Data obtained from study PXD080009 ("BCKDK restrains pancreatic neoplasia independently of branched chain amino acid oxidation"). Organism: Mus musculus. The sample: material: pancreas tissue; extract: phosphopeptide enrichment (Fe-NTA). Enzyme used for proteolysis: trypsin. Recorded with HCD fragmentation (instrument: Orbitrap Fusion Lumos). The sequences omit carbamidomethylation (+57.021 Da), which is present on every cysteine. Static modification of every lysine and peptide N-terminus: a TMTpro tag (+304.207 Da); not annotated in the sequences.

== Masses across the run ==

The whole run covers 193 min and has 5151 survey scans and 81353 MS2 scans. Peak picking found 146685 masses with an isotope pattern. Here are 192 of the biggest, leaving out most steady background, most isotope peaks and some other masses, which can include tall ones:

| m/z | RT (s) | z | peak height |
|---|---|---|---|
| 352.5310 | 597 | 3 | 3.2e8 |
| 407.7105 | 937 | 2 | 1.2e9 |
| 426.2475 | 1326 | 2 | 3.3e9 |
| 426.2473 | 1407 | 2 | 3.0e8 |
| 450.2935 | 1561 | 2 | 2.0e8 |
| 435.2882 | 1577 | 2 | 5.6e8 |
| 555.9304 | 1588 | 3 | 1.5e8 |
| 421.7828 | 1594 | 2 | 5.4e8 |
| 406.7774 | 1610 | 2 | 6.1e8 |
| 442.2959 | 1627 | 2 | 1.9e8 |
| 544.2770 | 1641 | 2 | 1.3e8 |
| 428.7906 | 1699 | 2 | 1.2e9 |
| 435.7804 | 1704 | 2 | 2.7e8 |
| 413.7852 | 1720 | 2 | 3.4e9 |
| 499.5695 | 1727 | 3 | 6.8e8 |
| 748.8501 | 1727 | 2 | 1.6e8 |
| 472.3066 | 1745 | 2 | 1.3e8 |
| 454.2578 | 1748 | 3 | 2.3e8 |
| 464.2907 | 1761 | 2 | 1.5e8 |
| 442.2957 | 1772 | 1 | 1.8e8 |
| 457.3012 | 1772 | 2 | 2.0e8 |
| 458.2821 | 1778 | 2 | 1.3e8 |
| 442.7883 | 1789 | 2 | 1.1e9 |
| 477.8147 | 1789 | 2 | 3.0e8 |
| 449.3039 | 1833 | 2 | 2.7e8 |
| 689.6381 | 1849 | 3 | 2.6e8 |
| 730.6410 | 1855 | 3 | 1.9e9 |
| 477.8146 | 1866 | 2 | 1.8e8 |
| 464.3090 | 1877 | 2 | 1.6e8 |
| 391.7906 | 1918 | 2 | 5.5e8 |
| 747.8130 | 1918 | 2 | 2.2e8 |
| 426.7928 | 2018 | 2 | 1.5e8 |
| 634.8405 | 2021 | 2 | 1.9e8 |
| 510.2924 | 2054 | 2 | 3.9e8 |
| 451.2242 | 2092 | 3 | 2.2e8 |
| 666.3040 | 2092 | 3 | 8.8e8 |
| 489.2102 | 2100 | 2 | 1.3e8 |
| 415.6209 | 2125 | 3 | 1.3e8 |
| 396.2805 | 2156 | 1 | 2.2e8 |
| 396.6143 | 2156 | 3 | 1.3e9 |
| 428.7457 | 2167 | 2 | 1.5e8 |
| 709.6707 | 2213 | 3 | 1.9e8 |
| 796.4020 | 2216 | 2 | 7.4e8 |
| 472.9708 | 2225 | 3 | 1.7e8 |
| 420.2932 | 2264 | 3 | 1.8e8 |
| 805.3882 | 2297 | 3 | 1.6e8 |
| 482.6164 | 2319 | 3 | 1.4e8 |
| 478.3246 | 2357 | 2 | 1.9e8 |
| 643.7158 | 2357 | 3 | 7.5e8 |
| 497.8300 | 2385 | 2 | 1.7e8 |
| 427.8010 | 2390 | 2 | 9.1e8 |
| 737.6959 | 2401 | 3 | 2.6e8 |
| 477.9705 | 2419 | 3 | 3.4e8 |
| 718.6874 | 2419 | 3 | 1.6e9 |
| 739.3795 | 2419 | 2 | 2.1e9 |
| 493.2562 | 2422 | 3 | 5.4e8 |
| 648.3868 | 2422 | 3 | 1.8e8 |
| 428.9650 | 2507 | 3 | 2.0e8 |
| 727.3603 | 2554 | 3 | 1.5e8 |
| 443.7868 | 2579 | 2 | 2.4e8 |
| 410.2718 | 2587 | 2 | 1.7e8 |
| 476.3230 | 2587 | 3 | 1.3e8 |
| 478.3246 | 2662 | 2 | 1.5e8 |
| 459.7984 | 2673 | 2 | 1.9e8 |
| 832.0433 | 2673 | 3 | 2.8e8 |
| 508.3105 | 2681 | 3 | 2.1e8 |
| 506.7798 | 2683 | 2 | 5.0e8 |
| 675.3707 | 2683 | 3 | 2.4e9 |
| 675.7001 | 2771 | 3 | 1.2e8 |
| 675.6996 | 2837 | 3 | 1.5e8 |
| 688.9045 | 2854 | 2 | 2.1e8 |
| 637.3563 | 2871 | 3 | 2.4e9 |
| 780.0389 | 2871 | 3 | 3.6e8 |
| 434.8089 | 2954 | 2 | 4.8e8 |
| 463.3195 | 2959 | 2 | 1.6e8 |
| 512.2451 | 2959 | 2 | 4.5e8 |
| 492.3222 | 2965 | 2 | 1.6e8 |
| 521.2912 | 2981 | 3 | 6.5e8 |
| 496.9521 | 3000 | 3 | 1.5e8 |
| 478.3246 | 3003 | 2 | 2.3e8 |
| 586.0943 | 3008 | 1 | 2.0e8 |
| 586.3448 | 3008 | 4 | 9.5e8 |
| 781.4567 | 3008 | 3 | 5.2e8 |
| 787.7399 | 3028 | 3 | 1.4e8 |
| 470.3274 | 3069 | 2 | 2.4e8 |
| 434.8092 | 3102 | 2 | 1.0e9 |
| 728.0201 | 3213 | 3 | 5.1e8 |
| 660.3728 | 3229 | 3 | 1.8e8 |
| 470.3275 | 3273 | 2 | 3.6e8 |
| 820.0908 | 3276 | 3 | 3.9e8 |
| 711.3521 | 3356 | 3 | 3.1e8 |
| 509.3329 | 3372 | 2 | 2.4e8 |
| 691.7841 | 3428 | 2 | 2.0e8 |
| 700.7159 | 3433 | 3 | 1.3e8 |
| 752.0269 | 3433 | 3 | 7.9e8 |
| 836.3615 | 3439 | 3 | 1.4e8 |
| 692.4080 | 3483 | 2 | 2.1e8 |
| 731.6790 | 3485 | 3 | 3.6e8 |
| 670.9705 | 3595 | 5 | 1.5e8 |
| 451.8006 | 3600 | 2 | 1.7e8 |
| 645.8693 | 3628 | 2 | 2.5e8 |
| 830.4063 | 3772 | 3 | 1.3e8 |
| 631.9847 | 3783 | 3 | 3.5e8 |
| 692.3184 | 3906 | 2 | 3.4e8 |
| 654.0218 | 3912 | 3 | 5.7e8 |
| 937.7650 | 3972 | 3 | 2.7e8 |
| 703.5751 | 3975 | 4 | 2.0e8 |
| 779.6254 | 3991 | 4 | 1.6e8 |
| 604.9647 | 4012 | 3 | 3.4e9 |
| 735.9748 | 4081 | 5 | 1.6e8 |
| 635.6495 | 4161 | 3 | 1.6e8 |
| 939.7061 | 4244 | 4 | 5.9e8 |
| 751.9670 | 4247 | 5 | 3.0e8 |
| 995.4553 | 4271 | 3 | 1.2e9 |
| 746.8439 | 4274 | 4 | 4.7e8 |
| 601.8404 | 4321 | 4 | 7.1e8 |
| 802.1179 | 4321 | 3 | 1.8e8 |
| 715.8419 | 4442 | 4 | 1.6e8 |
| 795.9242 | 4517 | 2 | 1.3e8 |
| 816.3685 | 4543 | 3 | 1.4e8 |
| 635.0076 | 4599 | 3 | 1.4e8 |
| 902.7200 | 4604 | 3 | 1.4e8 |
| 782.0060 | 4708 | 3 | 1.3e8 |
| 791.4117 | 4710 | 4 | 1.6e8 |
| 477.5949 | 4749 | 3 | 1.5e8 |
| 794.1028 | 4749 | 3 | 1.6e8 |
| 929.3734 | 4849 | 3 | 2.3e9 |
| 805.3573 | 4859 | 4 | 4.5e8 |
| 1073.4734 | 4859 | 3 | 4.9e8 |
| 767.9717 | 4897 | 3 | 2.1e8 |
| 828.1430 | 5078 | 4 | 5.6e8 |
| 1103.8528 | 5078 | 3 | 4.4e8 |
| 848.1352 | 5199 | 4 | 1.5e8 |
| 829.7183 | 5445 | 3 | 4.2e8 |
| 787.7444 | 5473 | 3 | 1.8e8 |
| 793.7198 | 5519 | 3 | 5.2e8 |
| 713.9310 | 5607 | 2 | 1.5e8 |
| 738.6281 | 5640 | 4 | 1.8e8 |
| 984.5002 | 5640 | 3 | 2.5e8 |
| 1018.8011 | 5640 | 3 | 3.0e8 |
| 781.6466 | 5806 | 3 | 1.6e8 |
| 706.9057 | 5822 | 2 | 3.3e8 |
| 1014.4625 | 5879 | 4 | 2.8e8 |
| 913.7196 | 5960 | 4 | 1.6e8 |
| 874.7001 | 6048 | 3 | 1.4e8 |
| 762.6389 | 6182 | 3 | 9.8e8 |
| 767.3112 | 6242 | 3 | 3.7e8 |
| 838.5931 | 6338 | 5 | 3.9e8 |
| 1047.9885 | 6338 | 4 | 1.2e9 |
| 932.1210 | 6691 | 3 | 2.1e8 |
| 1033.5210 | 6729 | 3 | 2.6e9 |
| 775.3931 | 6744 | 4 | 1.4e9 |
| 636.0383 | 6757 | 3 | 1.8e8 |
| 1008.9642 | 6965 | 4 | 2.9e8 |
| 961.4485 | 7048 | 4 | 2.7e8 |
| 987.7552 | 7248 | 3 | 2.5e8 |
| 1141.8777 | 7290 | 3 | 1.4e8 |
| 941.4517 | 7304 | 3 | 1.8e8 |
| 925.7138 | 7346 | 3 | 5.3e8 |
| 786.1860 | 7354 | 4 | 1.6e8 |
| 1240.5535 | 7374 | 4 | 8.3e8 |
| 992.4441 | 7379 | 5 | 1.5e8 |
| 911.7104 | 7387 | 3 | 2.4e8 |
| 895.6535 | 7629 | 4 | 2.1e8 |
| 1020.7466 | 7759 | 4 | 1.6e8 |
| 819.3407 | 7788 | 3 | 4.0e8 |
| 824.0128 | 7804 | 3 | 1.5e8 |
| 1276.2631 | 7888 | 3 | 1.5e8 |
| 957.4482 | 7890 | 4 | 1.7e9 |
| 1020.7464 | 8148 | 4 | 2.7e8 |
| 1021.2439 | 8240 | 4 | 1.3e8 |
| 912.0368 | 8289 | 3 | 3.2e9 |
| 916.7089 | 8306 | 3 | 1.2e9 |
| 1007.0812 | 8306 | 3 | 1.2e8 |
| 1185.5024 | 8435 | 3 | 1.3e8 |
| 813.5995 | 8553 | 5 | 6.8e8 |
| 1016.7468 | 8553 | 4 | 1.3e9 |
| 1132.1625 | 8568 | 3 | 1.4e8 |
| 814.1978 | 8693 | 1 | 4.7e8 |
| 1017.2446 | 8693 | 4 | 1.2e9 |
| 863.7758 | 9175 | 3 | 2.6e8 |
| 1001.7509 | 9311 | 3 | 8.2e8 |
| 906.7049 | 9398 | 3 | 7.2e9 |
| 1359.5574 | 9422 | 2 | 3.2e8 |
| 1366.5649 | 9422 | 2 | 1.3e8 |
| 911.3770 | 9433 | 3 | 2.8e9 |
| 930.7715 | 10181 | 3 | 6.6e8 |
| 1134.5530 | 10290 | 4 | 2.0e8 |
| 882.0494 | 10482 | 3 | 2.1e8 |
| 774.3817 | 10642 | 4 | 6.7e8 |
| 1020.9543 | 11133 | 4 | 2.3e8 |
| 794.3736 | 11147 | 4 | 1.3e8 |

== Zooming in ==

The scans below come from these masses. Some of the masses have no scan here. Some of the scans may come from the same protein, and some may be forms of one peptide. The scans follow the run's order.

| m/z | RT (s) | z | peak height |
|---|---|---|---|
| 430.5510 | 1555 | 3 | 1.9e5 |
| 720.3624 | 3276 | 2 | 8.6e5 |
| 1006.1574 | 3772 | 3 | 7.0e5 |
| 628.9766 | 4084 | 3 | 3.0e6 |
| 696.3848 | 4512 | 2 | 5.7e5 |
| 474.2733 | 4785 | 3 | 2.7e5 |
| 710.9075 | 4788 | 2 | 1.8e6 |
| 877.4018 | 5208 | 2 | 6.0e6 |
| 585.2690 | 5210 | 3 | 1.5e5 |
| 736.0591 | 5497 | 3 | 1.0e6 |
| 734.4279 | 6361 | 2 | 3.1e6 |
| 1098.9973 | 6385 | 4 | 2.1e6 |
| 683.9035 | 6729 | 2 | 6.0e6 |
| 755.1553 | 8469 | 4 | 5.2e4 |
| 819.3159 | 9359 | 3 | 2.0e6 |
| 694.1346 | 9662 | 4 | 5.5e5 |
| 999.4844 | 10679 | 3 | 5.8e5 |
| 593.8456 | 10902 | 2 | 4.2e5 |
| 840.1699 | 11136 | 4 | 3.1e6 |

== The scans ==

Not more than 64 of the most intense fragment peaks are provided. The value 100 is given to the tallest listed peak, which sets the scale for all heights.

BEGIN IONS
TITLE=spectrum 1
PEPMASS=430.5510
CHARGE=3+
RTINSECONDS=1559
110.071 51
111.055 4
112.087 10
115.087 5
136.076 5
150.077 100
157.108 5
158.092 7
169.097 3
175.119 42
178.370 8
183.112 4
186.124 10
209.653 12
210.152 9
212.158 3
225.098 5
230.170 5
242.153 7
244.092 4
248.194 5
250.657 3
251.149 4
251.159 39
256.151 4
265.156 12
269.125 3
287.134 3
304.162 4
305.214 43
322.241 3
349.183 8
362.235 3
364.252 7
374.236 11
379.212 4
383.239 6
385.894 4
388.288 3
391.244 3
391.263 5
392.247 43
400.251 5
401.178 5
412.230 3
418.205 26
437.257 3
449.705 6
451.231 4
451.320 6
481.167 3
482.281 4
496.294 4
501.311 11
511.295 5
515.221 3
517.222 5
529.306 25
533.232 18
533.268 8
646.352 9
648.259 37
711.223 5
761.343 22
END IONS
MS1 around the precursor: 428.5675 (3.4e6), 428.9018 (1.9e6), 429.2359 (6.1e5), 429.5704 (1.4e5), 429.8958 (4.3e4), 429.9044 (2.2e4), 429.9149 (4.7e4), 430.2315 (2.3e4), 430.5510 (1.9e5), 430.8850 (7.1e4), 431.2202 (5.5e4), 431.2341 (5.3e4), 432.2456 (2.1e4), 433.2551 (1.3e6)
First choice: SHLDDNER, probability 99%
Source protein: cAMP-dependent protein kinase type I-alpha regulatory subunit (Prkar1a, Q9DBC7) (or a close relative)
Fragment matches: 175.119 = y1, 304.162 = y2, 418.205 = y3, 533.232 = y4, 648.259 = y5, 761.343 = y6, 449.705 = y7(2+), 392.247 = b1, 529.306 = b2, 265.156 = b2(2+), 379.212 = b4(2+), 157.108 = y1-18, 158.092 = y1-17, 287.134 = y2-17, 401.178 = y3-17, 515.221 = y4-18, 511.295 = b2-18, 256.151 = b2-18(2+), 364.252 = a1, 501.311 = a2, 244.092 = NE internal, 251.149 = HL internal, 110.071 = Imm-H, 112.087 = Imm-R-17, 305.214 = intact tag

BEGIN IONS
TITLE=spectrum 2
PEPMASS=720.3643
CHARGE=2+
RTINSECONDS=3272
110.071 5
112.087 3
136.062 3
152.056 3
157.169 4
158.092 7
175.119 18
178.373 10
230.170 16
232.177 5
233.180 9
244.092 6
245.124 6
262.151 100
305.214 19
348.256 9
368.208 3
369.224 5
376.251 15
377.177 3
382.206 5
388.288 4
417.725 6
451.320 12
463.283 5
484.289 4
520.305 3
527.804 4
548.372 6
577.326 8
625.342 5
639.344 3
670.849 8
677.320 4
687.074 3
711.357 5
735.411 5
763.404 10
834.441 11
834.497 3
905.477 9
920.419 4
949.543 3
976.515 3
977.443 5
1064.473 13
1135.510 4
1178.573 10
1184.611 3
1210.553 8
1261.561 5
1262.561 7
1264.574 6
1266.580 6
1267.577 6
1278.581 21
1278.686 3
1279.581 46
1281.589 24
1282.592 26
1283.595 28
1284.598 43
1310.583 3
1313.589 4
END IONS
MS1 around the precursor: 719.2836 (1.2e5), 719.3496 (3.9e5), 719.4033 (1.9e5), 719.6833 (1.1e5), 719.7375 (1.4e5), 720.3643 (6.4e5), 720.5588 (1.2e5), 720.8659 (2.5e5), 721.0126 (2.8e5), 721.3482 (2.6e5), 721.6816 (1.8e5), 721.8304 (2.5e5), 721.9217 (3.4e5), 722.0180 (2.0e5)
First choice: ASGGWAAASDSR, probability 99%
Source protein: Glutathione hydrolase 1 proenzyme (Ggt1, Q60928)
Fragment matches: 175.119 = y1, 262.151 = y2, 377.177 = y3, 677.320 = y7, 920.419 = y9, 977.443 = y10, 1064.473 = y11, 376.251 = b1, 463.283 = b2, 520.305 = b3, 577.326 = b4, 763.404 = b5, 834.441 = b6, 905.477 = b7, 976.515 = b8, 1178.573 = b10, 158.092 = y1-17, 245.124 = y2-17, 348.256 = a1, 735.411 = a5, 711.357 = parent-18(2+), 112.087 = Imm-R-17, 305.214 = intact tag

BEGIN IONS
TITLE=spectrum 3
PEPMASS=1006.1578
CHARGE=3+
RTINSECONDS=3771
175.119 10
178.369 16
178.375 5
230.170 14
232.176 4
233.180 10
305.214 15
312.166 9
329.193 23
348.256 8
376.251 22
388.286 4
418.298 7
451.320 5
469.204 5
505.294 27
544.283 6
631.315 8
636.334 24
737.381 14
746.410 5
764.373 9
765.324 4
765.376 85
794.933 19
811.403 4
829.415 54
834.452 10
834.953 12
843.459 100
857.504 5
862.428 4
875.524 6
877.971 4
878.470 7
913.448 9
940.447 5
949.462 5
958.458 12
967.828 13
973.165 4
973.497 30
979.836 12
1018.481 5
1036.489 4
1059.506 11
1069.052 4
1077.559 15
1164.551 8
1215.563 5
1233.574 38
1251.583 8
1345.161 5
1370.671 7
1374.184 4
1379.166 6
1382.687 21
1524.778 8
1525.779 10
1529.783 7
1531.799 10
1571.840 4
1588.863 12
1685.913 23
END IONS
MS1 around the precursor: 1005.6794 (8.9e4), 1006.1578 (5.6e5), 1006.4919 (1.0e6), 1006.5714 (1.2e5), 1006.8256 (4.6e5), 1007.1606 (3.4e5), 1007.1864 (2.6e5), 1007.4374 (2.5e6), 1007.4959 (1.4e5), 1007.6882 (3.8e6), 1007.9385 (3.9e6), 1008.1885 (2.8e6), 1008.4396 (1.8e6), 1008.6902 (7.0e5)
First choice: AEMEPSSQS[Phospho]PPKTEPTSSQPGR, probability 99%
Source protein: Testis specific 10 interacting protein (Tsga10ip, A0A494BAR6)
Fragment matches: 175.119 = y1, 329.193 = y3, 544.283 = y5, 631.315 = y6, 829.415 = y8, 958.458 = y9, 1059.506 = y10, 746.410 = y11(2+), 1588.863 = y12, 794.933 = y12(2+), 1685.913 = y13, 843.459 = y13(2+), 376.251 = b1, 505.294 = b2, 636.334 = b3, 765.376 = b4, 862.428 = b5, 949.462 = b6, 1036.489 = b7, 1164.551 = b8, 312.166 = y3-17, 811.403 = y8-18, 940.447 = y9-18, 1571.840 = y12-17, 834.452 = y13-18(2+), 834.953 = y13-17(2+), 877.971 = y14-98(2+), 1077.559 = y18-98(2+), 1018.481 = b7-18, 1233.574 = b9-98, 348.256 = a1, 737.381 = a4, 973.497 = parent-98(3+), 857.504 = PPKTE internal, 305.214 = intact tag, 878.470 = y14-98(2+) iso1

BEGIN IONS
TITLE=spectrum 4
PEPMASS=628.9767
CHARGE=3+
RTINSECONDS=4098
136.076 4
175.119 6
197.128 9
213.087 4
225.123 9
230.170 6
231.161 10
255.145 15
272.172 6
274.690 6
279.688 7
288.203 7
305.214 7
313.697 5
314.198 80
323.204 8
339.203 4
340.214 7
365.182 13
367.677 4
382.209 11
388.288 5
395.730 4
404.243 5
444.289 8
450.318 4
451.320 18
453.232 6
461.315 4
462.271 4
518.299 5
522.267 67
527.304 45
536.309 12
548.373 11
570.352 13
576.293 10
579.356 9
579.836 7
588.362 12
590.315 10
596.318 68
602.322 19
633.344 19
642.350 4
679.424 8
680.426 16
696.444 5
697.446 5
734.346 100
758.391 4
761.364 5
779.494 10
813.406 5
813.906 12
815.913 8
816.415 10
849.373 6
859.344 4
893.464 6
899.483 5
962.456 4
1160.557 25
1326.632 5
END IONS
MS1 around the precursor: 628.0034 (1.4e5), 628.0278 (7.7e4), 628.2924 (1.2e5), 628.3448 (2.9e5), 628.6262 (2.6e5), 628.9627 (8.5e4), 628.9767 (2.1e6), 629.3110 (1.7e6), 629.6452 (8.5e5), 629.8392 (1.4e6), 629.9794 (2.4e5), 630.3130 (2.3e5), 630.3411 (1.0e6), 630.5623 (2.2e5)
First choice: RPS[Phospho]PTLDPDYSPR, probability 99%
Source protein: Testis specific 10 interacting protein (Tsga10ip, A0A494BAR6)
Fragment matches: 175.119 = y1, 272.172 = y2, 522.267 = y4, 734.346 = y6, 367.677 = y6(2+), 849.373 = y7, 962.456 = y8, 1160.557 = y10, 461.315 = b1, 231.161 = b1(2+), 279.688 = b2(2+), 576.293 = b7(2+), 255.145 = y2-17, 1326.632 = y12-98, 314.198 = b3-98(2+), 453.232 = b5-18(2+), 527.304 = b7-98(2+), 633.344 = b9-98(2+), 758.391 = b11-98(2+), 596.318 = parent-98(3+), 213.087 = DP internal, 136.076 = Imm-Y, 305.214 = intact tag

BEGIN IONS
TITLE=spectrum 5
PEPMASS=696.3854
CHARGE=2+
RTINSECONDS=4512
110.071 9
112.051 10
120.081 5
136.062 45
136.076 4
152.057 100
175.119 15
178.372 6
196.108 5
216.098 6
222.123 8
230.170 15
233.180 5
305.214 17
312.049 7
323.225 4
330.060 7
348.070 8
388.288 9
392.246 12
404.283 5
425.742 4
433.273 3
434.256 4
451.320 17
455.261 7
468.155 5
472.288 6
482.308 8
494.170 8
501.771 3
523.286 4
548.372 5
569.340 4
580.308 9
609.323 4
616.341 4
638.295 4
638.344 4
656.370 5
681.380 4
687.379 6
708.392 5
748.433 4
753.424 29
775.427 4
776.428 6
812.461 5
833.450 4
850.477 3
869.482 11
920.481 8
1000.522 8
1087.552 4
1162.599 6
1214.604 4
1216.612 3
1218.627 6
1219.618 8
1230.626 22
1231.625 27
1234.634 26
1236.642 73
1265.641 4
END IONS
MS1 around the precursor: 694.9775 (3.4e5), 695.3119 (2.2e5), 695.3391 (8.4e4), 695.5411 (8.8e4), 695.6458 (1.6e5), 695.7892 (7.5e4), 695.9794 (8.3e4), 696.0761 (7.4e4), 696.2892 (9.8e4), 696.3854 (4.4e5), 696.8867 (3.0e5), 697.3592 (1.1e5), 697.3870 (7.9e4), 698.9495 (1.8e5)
First choice: SMGPVGSPLSR, probability 99%
Source protein: Phosphoenolpyruvate carboxykinase [GTP], mitochondrial (Pck2, Q8BH04)
Fragment matches: 175.119 = y1, 472.288 = y4, 616.341 = y6, 812.461 = y8, 869.482 = y9, 1000.522 = y10, 392.246 = b1, 523.286 = b2, 580.308 = b3, 776.428 = b5, 833.450 = b6, 920.481 = b7, 455.261 = y4-17, 748.433 = a5, 687.379 = parent-18(2+), 305.214 = intact tag

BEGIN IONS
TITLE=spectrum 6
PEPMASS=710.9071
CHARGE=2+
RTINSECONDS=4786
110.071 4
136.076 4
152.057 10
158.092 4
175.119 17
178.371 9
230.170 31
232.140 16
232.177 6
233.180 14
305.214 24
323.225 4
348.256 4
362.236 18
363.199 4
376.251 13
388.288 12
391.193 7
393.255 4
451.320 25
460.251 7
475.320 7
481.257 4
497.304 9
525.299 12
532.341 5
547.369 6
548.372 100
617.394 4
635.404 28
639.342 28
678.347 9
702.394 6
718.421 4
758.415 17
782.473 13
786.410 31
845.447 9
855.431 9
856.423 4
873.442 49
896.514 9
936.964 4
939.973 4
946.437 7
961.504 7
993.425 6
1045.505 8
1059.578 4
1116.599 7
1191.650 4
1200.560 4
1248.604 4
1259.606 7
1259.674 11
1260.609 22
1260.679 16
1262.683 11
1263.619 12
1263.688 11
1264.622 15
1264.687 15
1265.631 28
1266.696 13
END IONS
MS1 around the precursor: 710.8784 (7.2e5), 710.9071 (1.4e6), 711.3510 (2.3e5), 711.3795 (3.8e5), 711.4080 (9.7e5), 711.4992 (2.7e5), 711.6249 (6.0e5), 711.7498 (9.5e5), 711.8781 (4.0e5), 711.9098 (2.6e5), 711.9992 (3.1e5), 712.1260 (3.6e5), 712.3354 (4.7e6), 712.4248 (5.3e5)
First choice: GYNFSPK, probability 99%
Source protein: Glutathione hydrolase 1 proenzyme (Ggt1, Q60928)
Fragment matches: 451.320 = y1, 548.372 = y2, 635.404 = y3, 782.473 = y4, 896.514 = y5, 1059.578 = y6, 362.236 = b1, 525.299 = b2, 639.342 = b3, 786.410 = b4, 873.442 = b5, 617.394 = y3-18, 855.431 = b5-18, 856.423 = b5-17, 497.304 = a2, 758.415 = a4, 845.447 = a5, 702.394 = parent-17(2+), 136.076 = Imm-Y, 305.214 = intact tag

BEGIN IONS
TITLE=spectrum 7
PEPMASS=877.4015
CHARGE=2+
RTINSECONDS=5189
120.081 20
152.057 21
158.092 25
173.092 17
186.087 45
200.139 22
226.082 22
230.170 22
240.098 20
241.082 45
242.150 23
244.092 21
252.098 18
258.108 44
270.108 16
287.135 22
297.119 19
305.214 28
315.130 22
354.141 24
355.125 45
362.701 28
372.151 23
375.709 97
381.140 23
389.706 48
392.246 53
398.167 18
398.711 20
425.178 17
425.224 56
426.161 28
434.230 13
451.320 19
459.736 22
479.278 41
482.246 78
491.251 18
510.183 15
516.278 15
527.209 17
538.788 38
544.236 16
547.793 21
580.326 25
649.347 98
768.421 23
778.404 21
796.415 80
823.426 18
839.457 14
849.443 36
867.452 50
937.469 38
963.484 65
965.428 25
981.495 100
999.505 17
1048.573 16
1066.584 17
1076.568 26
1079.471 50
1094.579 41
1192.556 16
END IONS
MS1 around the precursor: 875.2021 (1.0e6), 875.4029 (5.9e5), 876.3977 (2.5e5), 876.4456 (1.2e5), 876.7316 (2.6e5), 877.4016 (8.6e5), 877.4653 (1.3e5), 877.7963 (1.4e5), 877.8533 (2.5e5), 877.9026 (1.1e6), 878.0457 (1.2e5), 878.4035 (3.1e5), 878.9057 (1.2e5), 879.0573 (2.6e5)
First choice: SSTS[Phospho]FANIQENAT, probability 98%
Source protein: Osteopetrosis-associated transmembrane protein 1 (Ostm1, Q8BGT0)
Fragment matches: 392.246 = b1, 479.278 = b2, 580.326 = b3, 965.428 = b6, 1079.471 = b7, 1192.556 = b8, 173.092 = y2-18, 287.135 = y3-18, 544.236 = y5-18, 649.347 = b4-98, 796.415 = b5-98, 867.452 = b6-98, 981.495 = b7-98, 1094.579 = b8-98, 297.119 = ENA-18 internal, 315.130 = ENA internal, 354.141 = QEN-18 internal, 372.151 = QEN internal, 120.081 = Imm-F, 305.214 = intact tag

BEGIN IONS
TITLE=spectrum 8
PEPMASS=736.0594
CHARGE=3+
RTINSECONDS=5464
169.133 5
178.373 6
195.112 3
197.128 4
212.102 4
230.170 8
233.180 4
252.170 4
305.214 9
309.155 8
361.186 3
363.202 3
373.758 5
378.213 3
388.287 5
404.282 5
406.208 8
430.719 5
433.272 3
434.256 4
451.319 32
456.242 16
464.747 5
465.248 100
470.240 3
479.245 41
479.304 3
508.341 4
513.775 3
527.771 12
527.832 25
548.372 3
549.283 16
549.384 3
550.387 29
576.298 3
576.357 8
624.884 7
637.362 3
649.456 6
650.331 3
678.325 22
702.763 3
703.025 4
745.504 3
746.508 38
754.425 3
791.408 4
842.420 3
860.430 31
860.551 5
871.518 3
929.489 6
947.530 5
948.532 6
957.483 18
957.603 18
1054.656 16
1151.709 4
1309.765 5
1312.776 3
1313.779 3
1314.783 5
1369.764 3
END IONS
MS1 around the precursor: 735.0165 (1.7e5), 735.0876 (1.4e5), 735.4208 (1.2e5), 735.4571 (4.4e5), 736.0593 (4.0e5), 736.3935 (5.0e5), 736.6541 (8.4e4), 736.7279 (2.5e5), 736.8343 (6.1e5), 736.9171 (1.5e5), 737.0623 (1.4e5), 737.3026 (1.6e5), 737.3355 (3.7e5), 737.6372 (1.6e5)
First choice: EDEIS[Phospho]PPPPNPVVK, probability 99%
Source protein: cAMP-dependent protein kinase type I-alpha regulatory subunit (Prkar1a, Q9DBC7)
Fragment matches: 451.319 = y1, 550.387 = y2, 649.456 = y3, 746.508 = y4, 373.758 = y4(2+), 860.551 = y5, 957.603 = y6, 479.304 = y6(2+), 1054.656 = y7, 527.832 = y7(2+), 1151.709 = y8, 576.357 = y8(2+), 624.884 = y9(2+), 434.256 = b1, 549.283 = b2, 678.325 = b3, 791.408 = b4, 860.430 = b5-98, 957.483 = b6-98, 650.331 = a3, 169.133 = PV-28 internal, 195.112 = PP internal, 197.128 = PV internal, 212.102 = PN internal, 309.155 = PPN internal, 406.208 = PPPN internal, 305.214 = intact tag

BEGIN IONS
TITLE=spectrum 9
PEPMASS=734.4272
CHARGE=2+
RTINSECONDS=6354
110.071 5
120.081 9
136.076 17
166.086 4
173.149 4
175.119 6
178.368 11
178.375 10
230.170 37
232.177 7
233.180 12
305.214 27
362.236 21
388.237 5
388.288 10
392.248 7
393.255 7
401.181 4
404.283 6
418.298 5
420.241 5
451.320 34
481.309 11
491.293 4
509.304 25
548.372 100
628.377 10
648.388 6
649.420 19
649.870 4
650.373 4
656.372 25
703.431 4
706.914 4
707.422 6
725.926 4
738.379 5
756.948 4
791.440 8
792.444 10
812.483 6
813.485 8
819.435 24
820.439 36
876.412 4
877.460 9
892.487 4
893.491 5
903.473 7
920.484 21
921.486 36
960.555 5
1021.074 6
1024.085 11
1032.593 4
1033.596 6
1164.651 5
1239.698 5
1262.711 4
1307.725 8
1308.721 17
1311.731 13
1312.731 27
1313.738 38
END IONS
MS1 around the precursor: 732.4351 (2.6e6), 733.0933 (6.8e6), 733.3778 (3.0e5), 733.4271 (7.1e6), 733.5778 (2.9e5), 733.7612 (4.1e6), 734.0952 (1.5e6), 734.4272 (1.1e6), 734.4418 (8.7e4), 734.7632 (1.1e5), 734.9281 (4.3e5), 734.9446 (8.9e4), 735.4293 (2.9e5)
First choice: GFFYTPK, probability 99%
Source protein: Insulin-1 (Ins1, P01325)
Fragment matches: 451.320 = y1, 548.372 = y2, 649.420 = y3, 812.483 = y4, 362.236 = b1, 509.304 = b2, 656.372 = b3, 819.435 = b4, 920.484 = b5, 491.293 = b2-18, 481.309 = a2, 628.377 = a3, 791.440 = a4, 892.487 = a5, 120.081 = Imm-F, 136.076 = Imm-Y, 305.214 = intact tag

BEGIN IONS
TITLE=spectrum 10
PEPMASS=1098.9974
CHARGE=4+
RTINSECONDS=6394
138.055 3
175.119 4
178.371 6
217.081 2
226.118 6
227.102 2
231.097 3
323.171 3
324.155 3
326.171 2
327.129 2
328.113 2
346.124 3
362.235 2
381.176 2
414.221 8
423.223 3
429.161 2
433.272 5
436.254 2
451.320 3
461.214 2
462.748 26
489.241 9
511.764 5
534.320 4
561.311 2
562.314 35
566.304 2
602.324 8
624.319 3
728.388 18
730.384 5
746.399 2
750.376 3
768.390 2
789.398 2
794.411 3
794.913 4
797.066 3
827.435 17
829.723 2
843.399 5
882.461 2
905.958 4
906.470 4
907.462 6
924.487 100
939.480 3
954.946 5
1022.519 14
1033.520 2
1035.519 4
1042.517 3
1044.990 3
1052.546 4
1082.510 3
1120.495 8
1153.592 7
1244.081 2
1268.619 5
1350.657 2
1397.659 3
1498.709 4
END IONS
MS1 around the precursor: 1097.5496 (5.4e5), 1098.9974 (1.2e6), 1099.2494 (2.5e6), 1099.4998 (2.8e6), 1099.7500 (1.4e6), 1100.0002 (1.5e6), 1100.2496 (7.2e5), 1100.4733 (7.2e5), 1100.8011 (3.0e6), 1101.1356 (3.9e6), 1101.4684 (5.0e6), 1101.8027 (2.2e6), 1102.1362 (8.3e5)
First choice: GAEPS[Phospho]PGGT[Phospho]PQPSRPGS[Phospho]PTGPPEVITEDTQPPQLGQER, probability 80% / GAEPS[Phospho]PGGT[Phospho]PQPSRPGSPT[Phospho]GPPEVITEDTQPPQLGQER, probability 10% / GAEPS[Phospho]PGGTPQPS[Phospho]RPGS[Phospho]PTGPPEVITEDTQPPQLGQER, probability 5%
Positional isomers that this scan does not fully resolve.
Source protein: B-cell CLL/lymphoma 7 protein family member C (Bcl7c, O08664)
Fragment matches, taking the likeliest candidate: 175.119 = y1, 489.241 = y4, 602.324 = y5, 730.384 = y6, 827.435 = y7, 414.221 = y7(2+), 924.487 = y8, 462.748 = y8(2+), 1052.546 = y9, 1153.592 = y10, 1268.619 = y11, 1397.659 = y12, 1498.709 = y13, 362.235 = b1, 433.272 = b2, 562.314 = b3, 906.470 = y8-18, 907.462 = y8-17, 1035.519 = y9-17, 728.388 = b5-98, 882.461 = b7-98, 939.480 = b8-98, 1120.495 = b9-98, 843.399 = b14-98(2+), 534.320 = a3, 217.081 = DT internal, 226.118 = PQ internal, 227.102 = EP internal, 231.097 = TE internal, 323.171 = PQP internal, 324.155 = PPE internal, 326.171 = PEV internal, 328.113 = TED-18 internal, 346.124 = TED internal, 381.176 = GPPE internal, 423.223 = PPEV internal, 436.254 = PPQL internal, 566.304 = PQPSR internal

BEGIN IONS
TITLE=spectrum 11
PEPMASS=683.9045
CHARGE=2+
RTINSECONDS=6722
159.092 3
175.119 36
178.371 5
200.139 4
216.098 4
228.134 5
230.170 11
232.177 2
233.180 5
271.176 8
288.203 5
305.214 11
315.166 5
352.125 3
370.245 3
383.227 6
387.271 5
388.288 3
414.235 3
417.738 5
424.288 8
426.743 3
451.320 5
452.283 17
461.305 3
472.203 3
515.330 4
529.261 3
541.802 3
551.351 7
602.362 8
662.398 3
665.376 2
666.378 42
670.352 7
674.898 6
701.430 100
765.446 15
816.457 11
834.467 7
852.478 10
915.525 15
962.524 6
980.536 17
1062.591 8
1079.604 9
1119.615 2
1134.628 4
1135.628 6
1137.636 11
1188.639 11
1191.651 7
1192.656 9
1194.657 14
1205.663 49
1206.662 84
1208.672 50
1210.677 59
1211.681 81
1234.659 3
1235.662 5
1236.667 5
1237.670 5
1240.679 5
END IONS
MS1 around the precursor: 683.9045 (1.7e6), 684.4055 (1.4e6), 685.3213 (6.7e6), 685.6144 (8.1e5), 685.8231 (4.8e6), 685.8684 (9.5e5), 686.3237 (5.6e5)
First choice: FVDVSQVIR, probability 99%
Source protein: Glutathione hydrolase 1 proenzyme (Ggt1, Q60928)
Fragment matches: 175.119 = y1, 288.203 = y2, 387.271 = y3, 515.330 = y4, 602.362 = y5, 701.430 = y6, 816.457 = y7, 915.525 = y8, 452.283 = b1, 551.351 = b2, 666.378 = b3, 765.446 = b4, 852.478 = b5, 980.536 = b6, 1079.604 = b7, 271.176 = y2-17, 370.245 = y3-17, 834.467 = b5-18, 962.524 = b6-18, 424.288 = a1, 674.898 = parent-18(2+), 200.139 = QV-28 internal, 216.098 = SQ internal, 228.134 = QV internal, 315.166 = VSQ internal, 414.235 = VSQV internal, 305.214 = intact tag

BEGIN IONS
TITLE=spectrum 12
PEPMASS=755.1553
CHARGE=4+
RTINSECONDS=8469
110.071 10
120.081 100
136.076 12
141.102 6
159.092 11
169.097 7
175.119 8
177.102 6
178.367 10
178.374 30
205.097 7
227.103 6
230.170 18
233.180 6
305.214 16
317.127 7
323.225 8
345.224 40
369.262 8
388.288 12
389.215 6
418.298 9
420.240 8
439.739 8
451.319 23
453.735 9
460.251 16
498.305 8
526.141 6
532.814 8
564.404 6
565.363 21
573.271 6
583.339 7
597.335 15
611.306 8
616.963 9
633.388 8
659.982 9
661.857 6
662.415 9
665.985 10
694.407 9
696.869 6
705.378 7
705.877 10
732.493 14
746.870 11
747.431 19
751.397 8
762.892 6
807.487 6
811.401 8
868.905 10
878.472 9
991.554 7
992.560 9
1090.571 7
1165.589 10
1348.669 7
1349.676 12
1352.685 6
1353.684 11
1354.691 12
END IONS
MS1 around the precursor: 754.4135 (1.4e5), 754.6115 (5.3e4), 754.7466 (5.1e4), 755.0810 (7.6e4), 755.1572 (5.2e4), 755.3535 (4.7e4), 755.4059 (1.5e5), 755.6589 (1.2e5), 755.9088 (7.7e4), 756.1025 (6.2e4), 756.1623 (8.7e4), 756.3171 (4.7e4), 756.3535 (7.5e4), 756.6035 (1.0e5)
First choice: not identified
Part of the spectrum fits: ITNNMICVGFLEGGK [z=3] - 451.319 = y1, 565.363 = y3, 633.388 = b3, 694.407 = y4, 747.431 = b4, 807.487 = y5, 878.472 = b5, 991.554 = b6

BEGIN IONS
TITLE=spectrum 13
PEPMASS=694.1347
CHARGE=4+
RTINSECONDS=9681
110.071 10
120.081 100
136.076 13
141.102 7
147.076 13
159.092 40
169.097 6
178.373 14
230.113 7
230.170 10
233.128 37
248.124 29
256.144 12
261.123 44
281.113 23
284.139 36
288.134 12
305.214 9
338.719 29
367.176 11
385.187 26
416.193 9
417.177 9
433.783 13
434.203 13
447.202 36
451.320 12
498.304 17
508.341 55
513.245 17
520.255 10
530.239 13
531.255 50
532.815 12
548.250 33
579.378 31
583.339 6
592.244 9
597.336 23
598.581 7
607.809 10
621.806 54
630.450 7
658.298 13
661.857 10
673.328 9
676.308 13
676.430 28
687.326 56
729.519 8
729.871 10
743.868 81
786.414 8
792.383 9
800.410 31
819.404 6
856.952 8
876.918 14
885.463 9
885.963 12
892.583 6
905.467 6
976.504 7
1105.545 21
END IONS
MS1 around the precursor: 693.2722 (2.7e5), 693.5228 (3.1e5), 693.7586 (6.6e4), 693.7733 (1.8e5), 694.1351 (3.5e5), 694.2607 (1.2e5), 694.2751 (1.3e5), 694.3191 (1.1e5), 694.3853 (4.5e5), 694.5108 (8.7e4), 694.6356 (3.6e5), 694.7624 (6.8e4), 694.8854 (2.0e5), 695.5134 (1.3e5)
First choice: DEGWLAEHMLILGITNPAGK, probability 99%
Source protein: Phosphoenolpyruvate carboxykinase [GTP], mitochondrial (Pck2, Q8BH04)
Fragment matches: 451.320 = y1, 508.341 = y2, 579.378 = y3, 676.430 = y4, 338.719 = y4(2+), 792.383 = b4, 905.467 = b5, 976.504 = b6, 1105.545 = b7, 621.806 = b8(2+), 687.326 = b9(2+), 743.868 = b10(2+), 800.410 = b11(2+), 856.952 = b12(2+), 885.463 = b13(2+), 110.071 = Imm-H, 159.092 = Imm-W, 305.214 = intact tag, 885.963 = b13(2+) iso1

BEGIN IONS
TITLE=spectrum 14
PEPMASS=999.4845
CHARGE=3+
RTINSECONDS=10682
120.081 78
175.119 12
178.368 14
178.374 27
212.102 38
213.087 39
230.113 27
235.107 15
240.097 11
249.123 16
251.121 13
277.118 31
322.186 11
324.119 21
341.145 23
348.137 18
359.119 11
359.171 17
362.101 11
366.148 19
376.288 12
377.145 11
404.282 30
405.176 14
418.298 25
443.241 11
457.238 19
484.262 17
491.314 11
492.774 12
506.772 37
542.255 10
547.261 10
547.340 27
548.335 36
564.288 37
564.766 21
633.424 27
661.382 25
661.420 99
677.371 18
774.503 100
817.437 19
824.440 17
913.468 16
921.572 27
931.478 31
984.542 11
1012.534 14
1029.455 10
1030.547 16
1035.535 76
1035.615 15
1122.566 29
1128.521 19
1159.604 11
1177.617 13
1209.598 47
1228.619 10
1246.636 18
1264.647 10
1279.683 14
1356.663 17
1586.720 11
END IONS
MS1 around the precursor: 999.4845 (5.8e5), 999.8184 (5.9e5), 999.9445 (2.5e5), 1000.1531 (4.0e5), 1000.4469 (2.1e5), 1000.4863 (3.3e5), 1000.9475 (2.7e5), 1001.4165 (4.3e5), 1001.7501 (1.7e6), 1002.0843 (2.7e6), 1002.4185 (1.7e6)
First choice: VSGILFNDEMDDFSSPNFINQFR, probability 99%
Source protein: Glutathione hydrolase 1 proenzyme (Ggt1, Q60928)
Fragment matches: 175.119 = y1, 322.186 = y2, 564.288 = y4, 677.371 = y5, 824.440 = y6, 1035.535 = y8, 1122.566 = y9, 1209.598 = y10, 1356.663 = y11, 1586.720 = y13, 404.282 = b1, 491.314 = b2, 548.335 = b3, 661.420 = b4, 774.503 = b5, 921.572 = b6, 1035.615 = b7, 1279.683 = b9, 547.261 = y4-17, 376.288 = a1, 633.424 = a4, 212.102 = PN internal, 235.107 = FS internal, 359.119 = NDE internal, 359.171 = PNF internal, 362.101 = MDD internal, 377.145 = FND internal, 120.081 = Imm-F

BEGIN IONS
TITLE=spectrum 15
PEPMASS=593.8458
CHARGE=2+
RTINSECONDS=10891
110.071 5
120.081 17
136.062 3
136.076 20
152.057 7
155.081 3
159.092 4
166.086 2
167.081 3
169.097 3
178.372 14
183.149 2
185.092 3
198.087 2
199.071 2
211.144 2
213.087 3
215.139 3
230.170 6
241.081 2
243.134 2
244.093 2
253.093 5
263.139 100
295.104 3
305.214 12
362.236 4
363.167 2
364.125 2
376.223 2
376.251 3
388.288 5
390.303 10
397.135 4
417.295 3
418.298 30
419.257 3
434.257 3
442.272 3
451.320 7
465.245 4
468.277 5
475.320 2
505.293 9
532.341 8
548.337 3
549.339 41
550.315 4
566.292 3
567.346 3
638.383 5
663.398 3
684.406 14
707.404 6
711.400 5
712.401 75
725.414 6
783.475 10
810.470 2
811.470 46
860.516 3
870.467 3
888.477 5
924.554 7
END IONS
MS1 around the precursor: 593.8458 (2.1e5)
First choice: IMYVLPF, probability 95%
Source protein: Phosphoenolpyruvate carboxykinase [GTP], mitochondrial (Pck2, Q8BH04)
Fragment matches: 166.086 = y1, 263.139 = y2, 376.223 = y3, 418.298 = b1, 549.339 = b2, 712.401 = b3, 811.470 = b4, 924.554 = b5, 390.303 = a1, 684.406 = a3, 783.475 = a4, 183.149 = LP-28 internal, 211.144 = LP internal, 120.081 = Imm-F, 136.076 = Imm-Y, 305.214 = intact tag

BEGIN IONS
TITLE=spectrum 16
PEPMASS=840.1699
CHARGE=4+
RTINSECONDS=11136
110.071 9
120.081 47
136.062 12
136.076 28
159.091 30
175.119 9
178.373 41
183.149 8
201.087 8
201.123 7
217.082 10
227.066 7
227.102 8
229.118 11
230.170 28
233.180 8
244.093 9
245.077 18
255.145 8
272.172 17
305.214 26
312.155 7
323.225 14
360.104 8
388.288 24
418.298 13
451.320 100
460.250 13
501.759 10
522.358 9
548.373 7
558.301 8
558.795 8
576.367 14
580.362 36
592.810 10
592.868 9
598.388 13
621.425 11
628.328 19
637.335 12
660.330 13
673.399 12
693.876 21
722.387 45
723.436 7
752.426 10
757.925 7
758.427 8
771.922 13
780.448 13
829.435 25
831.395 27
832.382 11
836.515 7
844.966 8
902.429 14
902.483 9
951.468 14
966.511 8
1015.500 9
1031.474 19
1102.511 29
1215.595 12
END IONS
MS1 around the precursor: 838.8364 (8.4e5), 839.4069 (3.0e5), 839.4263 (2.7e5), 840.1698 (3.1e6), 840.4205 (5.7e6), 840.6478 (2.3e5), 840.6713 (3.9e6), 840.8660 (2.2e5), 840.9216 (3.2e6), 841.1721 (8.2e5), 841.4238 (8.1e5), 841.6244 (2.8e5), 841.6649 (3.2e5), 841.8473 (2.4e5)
First choice: RFS[Phospho]QVLSALGVDEDQLLAEAGNAESTPR, probability 95% / RFSQVLS[Phospho]ALGVDEDQLLAEAGNAESTPR, probability 5%
Positional isomers that this scan does not fully resolve.
Source protein: Testis specific 10 interacting protein (Tsga10ip, A0A494BAR6)
Fragment matches, taking the likeliest candidate: 175.119 = y1, 272.172 = y2, 460.250 = y4, 660.330 = y6, 831.395 = y8, 902.429 = y9, 1031.474 = y10, 1102.511 = y11, 1215.595 = y12, 501.759 = b5(2+), 558.301 = b6(2+), 637.335 = b8(2+), 693.876 = b9(2+), 722.387 = b10(2+), 771.922 = b11(2+), 829.435 = b12(2+), 951.468 = b14(2+), 1015.500 = b15(2+), 255.145 = y2-17, 592.810 = b7-18(2+), 628.328 = b8-18(2+), 673.399 = b10-98(2+), 780.448 = b12-98(2+), 844.966 = b13-98(2+), 902.483 = b14-98(2+), 966.511 = b15-98(2+), 201.087 = AE internal, 201.123 = LS internal, 217.082 = ES internal, 227.066 = DE-18 internal, 244.093 = DQ internal, 245.077 = DE internal, 360.104 = DED internal, 120.081 = Imm-F, 305.214 = intact tag

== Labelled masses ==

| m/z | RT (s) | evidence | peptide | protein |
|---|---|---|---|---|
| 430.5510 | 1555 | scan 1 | SHLDDNER | Prkar1a (or a close relative) |
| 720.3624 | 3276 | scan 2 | ASGGWAAASDSR | Ggt1 |
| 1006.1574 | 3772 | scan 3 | AEMEPSSQS[Phospho]PPKTEPTSSQPGR | Tsga10ip |
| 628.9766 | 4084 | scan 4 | RPS[Phospho]PTLDPDYSPR | Tsga10ip |
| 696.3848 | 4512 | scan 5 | SMGPVGSPLSR | Pck2 |
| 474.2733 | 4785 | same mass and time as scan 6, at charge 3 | GYNFSPK | Ggt1 |
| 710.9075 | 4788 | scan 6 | GYNFSPK | Ggt1 |
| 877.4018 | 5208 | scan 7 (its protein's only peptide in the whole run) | SSTS[Phospho]FANIQENAT | Ostm1 (rests on one peptide) |
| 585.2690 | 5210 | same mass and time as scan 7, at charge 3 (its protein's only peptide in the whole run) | SSTS[Phospho]FANIQENAT | Ostm1 (rests on one peptide) |
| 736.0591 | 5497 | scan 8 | EDEIS[Phospho]PPPPNPVVK | Prkar1a |
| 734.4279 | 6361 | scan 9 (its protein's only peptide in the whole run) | GFFYTPK | Ins1 (rests on one peptide) |
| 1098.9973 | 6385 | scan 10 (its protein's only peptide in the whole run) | GAEPS[Phospho]PGGT[Phospho]PQPSRPGS[Phospho]PTGPPEVITEDTQPPQLGQER (site uncertain) | Bcl7c (rests on one peptide) |
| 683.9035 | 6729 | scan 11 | FVDVSQVIR | Ggt1 |
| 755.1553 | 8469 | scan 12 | unlabelled | - |
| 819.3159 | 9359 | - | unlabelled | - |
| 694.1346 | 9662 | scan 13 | DEGWLAEHMLILGITNPAGK | Pck2 |
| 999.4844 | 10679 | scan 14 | VSGILFNDEMDDFSSPNFINQFR | Ggt1 |
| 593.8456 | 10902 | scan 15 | IMYVLPF | Pck2 |
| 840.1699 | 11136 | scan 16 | RFS[Phospho]QVLSALGVDEDQLLAEAGNAESTPR (site uncertain) | Tsga10ip |

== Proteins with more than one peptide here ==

- Scans 1 and 8: 2 peptides of cAMP-dependent protein kinase type I-alpha regulatory subunit (Prkar1a, Q9DBC7). These scans cover residues 79-92 and 139-146 of its 381 residues. 1 of the peptides could also come from a close relative.
- Scans 2, 6, 11 and 14: 4 peptides of Glutathione hydrolase 1 proenzyme (Ggt1, Q60928). These scans cover residues 294-300, 334-342, 411-433 and 549-560 of its 568 residues.
- Scans 3, 4 and 16: 3 peptides of Testis specific 10 interacting protein (Tsga10ip, A0A494BAR6). These scans cover residues 496-523 and 533-567 of its 570 residues.
- Scans 5, 13 and 15: 3 peptides of Phosphoenolpyruvate carboxykinase [GTP], mitochondrial (Pck2, Q8BH04). These scans cover residues 156-173 and 275-294 of its 640 residues.